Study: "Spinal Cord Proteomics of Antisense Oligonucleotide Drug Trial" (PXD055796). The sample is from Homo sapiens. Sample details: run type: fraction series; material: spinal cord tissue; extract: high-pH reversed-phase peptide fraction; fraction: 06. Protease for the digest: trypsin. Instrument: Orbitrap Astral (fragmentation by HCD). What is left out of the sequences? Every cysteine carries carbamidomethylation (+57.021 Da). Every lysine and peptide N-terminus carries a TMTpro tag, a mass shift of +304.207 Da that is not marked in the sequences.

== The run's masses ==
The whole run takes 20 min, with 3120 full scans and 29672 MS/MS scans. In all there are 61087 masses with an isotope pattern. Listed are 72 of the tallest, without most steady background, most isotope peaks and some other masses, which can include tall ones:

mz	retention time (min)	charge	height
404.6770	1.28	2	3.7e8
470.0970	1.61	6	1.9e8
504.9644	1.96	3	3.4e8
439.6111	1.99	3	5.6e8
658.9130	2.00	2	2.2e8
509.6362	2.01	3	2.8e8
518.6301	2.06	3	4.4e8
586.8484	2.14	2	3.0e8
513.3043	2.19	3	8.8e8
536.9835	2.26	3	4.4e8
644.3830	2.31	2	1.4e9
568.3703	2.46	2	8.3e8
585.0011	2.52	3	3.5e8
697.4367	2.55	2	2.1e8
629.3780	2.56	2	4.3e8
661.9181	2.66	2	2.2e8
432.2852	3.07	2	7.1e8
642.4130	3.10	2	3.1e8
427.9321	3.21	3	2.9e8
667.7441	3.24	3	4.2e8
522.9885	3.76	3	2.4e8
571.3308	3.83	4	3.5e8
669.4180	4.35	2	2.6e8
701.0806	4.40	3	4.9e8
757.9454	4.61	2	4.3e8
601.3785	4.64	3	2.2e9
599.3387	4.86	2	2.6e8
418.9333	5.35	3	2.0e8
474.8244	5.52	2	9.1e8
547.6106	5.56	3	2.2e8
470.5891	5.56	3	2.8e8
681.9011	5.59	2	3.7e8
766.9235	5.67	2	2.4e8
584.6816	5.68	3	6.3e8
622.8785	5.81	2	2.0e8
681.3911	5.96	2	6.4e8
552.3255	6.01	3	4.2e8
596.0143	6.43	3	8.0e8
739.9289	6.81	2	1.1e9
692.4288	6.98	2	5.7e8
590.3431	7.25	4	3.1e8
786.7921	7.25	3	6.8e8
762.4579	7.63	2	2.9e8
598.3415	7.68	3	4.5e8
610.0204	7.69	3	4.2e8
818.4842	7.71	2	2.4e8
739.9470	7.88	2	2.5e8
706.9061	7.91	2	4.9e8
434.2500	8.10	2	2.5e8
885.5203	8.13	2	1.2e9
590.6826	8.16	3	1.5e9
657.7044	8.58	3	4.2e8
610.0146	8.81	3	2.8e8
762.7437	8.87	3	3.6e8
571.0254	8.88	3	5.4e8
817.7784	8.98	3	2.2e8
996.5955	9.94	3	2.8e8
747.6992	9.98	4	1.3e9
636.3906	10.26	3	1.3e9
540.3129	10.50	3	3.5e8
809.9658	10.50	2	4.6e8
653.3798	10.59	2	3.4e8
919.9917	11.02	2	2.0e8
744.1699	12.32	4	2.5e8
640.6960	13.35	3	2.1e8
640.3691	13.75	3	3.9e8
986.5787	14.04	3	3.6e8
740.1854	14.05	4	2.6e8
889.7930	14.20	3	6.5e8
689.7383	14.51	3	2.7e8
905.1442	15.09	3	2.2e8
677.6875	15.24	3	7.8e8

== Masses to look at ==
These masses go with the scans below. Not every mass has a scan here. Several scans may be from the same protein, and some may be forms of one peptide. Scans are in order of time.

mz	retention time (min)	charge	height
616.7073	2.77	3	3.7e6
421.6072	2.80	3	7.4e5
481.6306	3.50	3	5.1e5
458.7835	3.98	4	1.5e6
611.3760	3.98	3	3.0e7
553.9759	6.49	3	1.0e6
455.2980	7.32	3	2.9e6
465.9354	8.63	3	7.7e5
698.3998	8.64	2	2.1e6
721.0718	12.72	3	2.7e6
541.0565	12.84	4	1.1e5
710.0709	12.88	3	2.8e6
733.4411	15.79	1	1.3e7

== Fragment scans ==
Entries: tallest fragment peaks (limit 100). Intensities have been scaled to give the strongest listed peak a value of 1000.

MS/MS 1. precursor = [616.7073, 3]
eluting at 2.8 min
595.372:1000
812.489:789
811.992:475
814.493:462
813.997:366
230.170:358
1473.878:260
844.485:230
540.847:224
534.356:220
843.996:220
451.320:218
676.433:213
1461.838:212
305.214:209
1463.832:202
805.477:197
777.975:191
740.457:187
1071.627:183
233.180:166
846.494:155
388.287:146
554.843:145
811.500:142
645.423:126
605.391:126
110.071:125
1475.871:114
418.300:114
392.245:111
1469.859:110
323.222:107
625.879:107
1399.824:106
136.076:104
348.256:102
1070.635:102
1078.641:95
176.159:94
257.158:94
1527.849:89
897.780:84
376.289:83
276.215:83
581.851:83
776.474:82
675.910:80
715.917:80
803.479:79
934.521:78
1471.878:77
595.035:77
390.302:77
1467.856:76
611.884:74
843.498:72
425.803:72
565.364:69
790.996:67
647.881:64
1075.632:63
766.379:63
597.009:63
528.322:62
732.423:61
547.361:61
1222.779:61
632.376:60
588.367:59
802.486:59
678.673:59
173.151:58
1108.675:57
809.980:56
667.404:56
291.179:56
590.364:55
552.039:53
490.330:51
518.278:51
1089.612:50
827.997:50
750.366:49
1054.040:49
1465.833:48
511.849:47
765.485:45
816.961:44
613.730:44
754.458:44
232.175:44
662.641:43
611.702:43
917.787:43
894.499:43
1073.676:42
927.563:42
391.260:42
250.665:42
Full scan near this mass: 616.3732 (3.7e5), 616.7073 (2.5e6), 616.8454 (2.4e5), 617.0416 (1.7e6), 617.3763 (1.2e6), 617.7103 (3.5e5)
Explained peaks: 451.320 [y1+] | 715.917 [y7++] | 418.300 [b1+] | 425.803 [b2++] | 490.330 [b3++] | 1108.675 [b4+] | 554.843 [b4++] | 590.364 [b5++] | 625.879 [b6++] | 534.356 [y2-CH4SO+] | 605.391 [y3-CH4SO+] | 676.433 [y4-CH4SO+] | 805.477 [y5-CH4SO+] | 934.521 [y6-CH4SO+] | 581.851 [b5-NH3++] | 390.302 [a1+] | 595.372 [precursor-CH4SO+++] | 305.214 [cleaved tag]
ID: LKEEAAM(+15.99)K, very likely

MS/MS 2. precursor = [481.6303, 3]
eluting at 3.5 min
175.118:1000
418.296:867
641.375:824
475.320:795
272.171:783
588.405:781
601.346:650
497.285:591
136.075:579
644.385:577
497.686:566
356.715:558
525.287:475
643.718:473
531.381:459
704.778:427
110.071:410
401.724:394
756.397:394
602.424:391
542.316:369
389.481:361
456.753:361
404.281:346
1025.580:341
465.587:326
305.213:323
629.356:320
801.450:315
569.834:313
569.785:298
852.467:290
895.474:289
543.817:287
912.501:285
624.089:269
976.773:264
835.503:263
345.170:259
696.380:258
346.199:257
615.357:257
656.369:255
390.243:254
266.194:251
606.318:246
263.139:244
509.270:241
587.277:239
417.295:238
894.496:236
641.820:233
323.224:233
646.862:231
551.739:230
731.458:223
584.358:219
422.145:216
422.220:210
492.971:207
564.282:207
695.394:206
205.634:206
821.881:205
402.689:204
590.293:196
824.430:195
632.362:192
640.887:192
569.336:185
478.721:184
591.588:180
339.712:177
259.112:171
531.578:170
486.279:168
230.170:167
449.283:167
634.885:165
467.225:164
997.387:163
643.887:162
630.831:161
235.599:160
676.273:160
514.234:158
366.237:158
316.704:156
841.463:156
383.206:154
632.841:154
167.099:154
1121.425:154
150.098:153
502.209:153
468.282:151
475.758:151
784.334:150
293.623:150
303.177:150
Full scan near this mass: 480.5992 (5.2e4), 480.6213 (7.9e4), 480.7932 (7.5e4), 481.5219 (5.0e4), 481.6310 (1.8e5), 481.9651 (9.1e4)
Explained peaks: 175.118 [y1+] | 272.171 [y2+] | 542.316 [y4+] | 356.715 [y6++] | 841.463 [y7+] | 912.501 [y8+] | 456.753 [y8++] | 1025.580 [y9+] | 418.296 [b1+] | 531.381 [b2+] | 602.424 [b3+] | 731.458 [b4+] | 634.885 [b9++] | 525.287 [y4-NH3+] | 695.394 [y6-NH3+] | 824.430 [y7-NH3+] | 894.496 [y8-H2O+] | 895.474 [y8-NH3+] | 305.213 [cleaved tag]
ID: LLAEGINRPR, near certain

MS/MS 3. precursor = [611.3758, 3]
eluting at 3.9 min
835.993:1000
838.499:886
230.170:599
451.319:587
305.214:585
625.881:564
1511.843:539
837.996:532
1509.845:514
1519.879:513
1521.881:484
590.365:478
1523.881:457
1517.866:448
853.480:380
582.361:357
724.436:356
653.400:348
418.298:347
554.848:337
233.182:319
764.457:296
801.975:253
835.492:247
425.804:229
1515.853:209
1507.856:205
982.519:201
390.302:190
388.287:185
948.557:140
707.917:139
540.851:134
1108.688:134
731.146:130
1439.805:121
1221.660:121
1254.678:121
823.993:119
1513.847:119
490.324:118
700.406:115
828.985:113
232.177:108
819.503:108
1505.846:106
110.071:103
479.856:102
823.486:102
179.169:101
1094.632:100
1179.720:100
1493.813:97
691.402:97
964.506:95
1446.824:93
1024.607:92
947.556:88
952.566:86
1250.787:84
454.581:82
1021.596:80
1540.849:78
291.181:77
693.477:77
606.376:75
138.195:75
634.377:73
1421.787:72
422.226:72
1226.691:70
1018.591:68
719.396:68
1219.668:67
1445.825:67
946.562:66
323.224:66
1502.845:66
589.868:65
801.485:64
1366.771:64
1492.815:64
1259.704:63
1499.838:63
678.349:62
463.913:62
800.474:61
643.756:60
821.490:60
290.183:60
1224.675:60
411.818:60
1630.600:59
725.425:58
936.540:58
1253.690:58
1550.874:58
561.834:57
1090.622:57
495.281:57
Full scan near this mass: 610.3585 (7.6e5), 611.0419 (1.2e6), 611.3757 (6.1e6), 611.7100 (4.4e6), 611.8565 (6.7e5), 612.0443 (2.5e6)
Relative to scan 1, the neutral mass is about 15.99 Da lighter. The peaks in common include scan 1's b1+, b2++, b3++, b4+, b4++, b5++, b6++ and y1+. Moved by the same mass, divided by the ion's charge: that scan's y7++ to 707.917.
Explained peaks: 451.319 [y1+] | 582.361 [y2+] | 653.400 [y3+] | 724.436 [y4+] | 853.480 [y5+] | 982.519 [y6+] | 707.917 [y7++] | 418.298 [b1+] | 425.804 [b2++] | 490.324 [b3++] | 1108.688 [b4+] | 554.848 [b4++] | 1179.720 [b5+] | 590.365 [b5++] | 625.881 [b6++] | 691.402 [b7++] | 964.506 [y6-H2O+] | 390.302 [a1+] | 305.214 [cleaved tag]
ID: LKEEAAMK, near certain

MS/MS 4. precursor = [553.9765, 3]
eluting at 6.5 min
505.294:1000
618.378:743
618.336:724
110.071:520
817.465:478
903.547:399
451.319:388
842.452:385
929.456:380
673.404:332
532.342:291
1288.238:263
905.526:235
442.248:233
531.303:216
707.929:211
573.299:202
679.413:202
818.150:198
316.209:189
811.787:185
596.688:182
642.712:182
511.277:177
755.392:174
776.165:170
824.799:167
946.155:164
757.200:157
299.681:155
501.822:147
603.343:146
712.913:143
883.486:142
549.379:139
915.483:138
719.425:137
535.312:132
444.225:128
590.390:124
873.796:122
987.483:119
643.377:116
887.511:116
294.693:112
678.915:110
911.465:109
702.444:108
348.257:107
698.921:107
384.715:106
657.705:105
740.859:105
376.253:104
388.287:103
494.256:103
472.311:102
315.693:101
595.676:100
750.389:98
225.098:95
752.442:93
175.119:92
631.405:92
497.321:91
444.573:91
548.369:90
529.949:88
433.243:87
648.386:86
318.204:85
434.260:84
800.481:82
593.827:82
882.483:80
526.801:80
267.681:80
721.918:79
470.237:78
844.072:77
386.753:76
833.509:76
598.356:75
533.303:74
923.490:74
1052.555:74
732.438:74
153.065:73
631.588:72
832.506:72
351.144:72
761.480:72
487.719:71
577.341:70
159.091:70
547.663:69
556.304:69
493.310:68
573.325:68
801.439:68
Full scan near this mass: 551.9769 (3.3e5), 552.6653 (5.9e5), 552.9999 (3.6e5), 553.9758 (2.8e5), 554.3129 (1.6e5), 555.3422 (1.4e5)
Explained peaks: 175.119 [y1+] | 531.303 [y4+] | 618.336 [y5+] | 755.392 [y6+] | 929.456 [y8+] | 376.253 [b1+] | 505.294 [b2+] | 618.378 [b3+] | 905.526 [b6+] | 593.827 [b9++] | 800.481 [b5-H2O+] | 887.511 [b6-H2O+] | 556.304 [b8-H2O++] | 348.257 [a1+] | 444.225 [internal SGLW] | 110.071 [H immonium] | 159.091 [W immonium]
ID: AELLSSHSGLWR, near certain

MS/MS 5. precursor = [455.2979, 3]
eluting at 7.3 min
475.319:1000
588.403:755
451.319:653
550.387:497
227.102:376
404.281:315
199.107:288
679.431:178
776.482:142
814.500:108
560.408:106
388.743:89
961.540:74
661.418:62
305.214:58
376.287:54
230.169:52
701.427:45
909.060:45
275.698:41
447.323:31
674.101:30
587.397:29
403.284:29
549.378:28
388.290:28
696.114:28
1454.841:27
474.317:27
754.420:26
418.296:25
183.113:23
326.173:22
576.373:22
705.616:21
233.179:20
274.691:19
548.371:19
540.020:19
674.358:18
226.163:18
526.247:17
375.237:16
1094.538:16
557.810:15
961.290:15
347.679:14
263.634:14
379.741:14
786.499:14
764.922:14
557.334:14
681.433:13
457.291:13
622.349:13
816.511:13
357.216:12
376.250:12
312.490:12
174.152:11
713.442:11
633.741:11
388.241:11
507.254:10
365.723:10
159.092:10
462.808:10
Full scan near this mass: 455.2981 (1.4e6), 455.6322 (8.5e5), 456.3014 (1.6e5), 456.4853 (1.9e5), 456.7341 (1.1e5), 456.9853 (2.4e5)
Explained peaks: 451.319 [y1+] | 226.163 [y1++] | 550.387 [y2+] | 275.698 [y2++] | 679.431 [y3+] | 776.482 [y4+] | 388.743 [y4++] | 404.281 [b1+] | 475.319 [b2+] | 588.403 [b3+] | 814.500 [b5+] | 661.418 [y3-H2O+] | 379.741 [y4-H2O++] | 376.287 [a1+] | 447.323 [a2+] | 560.408 [a3+] | 786.499 [a5+] | 199.107 [internal PE-CO] | 227.102 [internal PE] | 326.173 [internal PEV] | 305.214 [cleaved tag]
ID: VAIPEVK, very likely

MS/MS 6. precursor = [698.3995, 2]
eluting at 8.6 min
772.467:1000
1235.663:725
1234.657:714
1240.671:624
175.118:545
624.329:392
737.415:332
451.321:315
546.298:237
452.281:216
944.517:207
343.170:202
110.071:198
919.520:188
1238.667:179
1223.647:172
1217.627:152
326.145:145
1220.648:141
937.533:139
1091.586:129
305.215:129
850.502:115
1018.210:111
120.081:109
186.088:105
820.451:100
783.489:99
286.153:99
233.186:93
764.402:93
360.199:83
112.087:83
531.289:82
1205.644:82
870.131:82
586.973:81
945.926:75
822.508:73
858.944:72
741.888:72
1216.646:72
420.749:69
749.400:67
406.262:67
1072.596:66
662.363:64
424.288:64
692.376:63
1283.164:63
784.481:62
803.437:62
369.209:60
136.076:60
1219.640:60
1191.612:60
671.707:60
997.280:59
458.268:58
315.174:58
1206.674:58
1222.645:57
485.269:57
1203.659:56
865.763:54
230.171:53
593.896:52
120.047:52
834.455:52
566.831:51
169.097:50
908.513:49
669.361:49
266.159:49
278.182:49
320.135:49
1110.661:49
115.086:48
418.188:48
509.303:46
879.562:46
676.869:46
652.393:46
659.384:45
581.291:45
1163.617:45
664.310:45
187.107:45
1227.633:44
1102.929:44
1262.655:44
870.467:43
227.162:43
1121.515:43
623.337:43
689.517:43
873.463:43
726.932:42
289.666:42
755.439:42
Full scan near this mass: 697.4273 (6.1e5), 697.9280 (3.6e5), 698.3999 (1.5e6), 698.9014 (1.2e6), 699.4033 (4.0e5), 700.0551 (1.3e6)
Explained peaks: 175.118 [y1+] | 360.199 [y3+] | 546.298 [y5+] | 659.384 [y6+] | 772.467 [y7+] | 944.517 [y9+] | 452.281 [b1+] | 509.303 [b2+] | 624.329 [b3+] | 737.415 [b4+] | 850.502 [b5+] | 937.533 [b6+] | 286.153 [y2-NH3+] | 343.170 [y3-NH3+] | 755.439 [y7-NH3+] | 870.467 [y8-NH3+] | 919.520 [b6-H2O+] | 1203.659 [b9-H2O+] | 424.288 [a1+] | 822.508 [a5+] | 112.087 [R-NH3 immonium] | 120.081 [F immonium] | 305.215 [cleaved tag]
ID: FGDIISVGQR, near certain

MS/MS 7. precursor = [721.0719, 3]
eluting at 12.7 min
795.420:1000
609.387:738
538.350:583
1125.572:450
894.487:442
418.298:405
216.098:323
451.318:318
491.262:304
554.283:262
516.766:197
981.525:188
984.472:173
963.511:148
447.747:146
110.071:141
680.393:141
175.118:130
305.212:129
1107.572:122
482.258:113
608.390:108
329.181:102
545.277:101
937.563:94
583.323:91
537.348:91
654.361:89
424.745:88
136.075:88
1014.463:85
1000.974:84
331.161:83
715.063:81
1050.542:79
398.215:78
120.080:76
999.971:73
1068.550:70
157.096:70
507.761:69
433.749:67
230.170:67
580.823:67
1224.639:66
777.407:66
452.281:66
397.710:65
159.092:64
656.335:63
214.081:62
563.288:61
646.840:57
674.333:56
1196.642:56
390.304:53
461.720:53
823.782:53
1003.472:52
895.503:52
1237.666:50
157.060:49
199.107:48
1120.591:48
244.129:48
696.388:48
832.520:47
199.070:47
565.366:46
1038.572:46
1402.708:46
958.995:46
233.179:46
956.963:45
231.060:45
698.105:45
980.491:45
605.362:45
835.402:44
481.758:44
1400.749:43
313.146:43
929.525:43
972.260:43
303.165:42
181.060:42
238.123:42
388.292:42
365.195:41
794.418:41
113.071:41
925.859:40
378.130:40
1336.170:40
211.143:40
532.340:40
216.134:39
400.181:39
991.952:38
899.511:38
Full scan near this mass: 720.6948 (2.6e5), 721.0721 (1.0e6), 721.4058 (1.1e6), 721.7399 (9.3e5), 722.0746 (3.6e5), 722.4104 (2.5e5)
Explained peaks: 451.318 [y1+] | 538.350 [y2+] | 609.387 [y3+] | 937.563 [y6+] | 418.298 [b1+] | 565.366 [b2+] | 680.393 [b3+] | 795.420 [b4+] | 894.487 [b5+] | 981.525 [b6+] | 1068.550 [b7+] | 1125.572 [b8+] | 1224.639 [b9+] | 832.520 [y5-H2O+] | 777.407 [b4-H2O+] | 963.511 [b6-H2O+] | 1050.542 [b7-H2O+] | 1107.572 [b8-H2O+] | 390.304 [a1+] | 1196.642 [a9+] | 715.063 [precursor-H2O+++] | 157.096 [internal GV] | 216.098 [internal SQ] | 231.060 [internal DD] | 244.129 [internal SGV] | 329.181 [internal SQL] | 331.161 [internal VSSG] | 378.130 [internal FDD] | 120.080 [F immonium] | 305.212 [cleaved tag]
ID: IFDDVSSGVSQLASK, near certain

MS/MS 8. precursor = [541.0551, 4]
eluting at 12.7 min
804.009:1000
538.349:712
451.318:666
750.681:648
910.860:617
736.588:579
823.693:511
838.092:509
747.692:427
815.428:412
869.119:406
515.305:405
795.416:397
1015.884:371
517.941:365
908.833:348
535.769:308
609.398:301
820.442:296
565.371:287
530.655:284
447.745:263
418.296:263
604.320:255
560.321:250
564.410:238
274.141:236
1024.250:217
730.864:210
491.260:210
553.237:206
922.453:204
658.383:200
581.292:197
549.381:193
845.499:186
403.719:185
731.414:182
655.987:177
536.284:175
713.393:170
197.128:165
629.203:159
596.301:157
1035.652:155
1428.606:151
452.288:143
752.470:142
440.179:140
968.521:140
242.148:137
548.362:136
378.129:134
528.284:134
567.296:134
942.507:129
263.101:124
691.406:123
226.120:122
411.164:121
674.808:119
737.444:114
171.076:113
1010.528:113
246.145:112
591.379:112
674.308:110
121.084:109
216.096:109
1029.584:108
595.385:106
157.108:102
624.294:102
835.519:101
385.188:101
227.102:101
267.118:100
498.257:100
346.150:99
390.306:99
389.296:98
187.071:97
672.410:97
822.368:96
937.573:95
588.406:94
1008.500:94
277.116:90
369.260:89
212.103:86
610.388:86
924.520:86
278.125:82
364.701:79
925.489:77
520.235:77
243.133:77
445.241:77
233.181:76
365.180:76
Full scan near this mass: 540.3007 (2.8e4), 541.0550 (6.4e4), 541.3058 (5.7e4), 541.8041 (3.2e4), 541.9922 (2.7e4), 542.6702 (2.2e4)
Same neutral mass as scan 7, at another charge and at about the same time. Recurring here: that scan's b1+, b2+, b4+, y1+ and y2+.
Explained peaks: 451.318 [y1+] | 538.349 [y2+] | 418.296 [b1+] | 565.371 [b2+] | 795.416 [b4+] | 591.379 [y3-H2O+] | 390.306 [a1+]
ID: IFDDVSSGVSQLASK, very likely

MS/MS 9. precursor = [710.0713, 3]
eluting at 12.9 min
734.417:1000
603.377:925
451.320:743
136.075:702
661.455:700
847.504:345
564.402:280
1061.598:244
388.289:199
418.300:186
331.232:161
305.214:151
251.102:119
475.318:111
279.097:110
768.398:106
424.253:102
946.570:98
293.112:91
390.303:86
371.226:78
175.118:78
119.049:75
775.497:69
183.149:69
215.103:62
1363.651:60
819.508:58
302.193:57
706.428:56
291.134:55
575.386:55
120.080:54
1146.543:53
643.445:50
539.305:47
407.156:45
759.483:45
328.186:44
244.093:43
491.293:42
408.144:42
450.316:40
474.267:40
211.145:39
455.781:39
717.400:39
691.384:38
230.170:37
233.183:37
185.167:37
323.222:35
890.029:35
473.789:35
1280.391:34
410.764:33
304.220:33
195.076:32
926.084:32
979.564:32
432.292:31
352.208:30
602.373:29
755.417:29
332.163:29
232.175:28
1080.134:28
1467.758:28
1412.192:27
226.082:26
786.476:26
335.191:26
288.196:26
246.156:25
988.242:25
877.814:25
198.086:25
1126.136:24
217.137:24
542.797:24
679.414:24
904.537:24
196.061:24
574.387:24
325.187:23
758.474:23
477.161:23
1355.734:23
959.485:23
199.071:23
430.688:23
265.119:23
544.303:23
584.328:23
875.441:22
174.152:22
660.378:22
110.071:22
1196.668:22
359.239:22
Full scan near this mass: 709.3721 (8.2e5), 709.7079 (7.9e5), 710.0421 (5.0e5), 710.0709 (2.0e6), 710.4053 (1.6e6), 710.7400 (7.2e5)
Explained peaks: 451.320 [y1+] | 564.402 [y2+] | 661.455 [y3+] | 331.232 [y3++] | 775.497 [y4+] | 904.537 [y5+] | 418.300 [b1+] | 475.318 [b2+] | 603.377 [b3+] | 734.417 [b4+] | 847.504 [b5+] | 946.570 [b6+] | 1061.598 [b7+] | 1467.758 [b10+] | 643.445 [y3-H2O+] | 758.474 [y4-NH3+] | 390.303 [a1+] | 575.386 [a3+] | 819.508 [a5+] | 183.149 [internal PL-CO] | 211.145 [internal PL] | 215.103 [internal VD] | 226.082 [internal EN-H2O] | 244.093 [internal EN] | 251.102 [internal DY-CO] | 265.119 [internal YE-CO] | 279.097 [internal DY] | 293.112 [internal YE] | 325.187 [internal NPL] | 328.186 [internal IVD] | 407.156 [internal YEN] | 136.075 [Y immonium] | 305.214 [cleaved tag]
ID: LGQMIVDYENPLK, near certain

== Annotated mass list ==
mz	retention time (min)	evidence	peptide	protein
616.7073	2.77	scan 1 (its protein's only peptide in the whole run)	LKEEAAM(+15.99)K	FAM162A (rests on one peptide)
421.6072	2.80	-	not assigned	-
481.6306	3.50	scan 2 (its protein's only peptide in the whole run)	LLAEGINRPR	TOP3B (rests on one peptide)
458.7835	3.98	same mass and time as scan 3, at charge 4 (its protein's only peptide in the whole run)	LKEEAAMK	FAM162A (rests on one peptide)
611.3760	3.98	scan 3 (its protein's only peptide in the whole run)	LKEEAAMK	FAM162A (rests on one peptide)
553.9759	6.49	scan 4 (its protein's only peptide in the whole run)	AELLSSHSGLWR	TMEM235 (rests on one peptide)
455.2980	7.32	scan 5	VAIPEVK	WNK1
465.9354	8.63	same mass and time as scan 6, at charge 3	FGDIISVGQR	ISOC1
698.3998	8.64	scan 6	FGDIISVGQR	ISOC1
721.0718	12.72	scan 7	IFDDVSSGVSQLASK	ARFGAP1
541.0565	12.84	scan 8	IFDDVSSGVSQLASK	ARFGAP1
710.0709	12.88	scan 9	LGQMIVDYENPLK	NCKAP1
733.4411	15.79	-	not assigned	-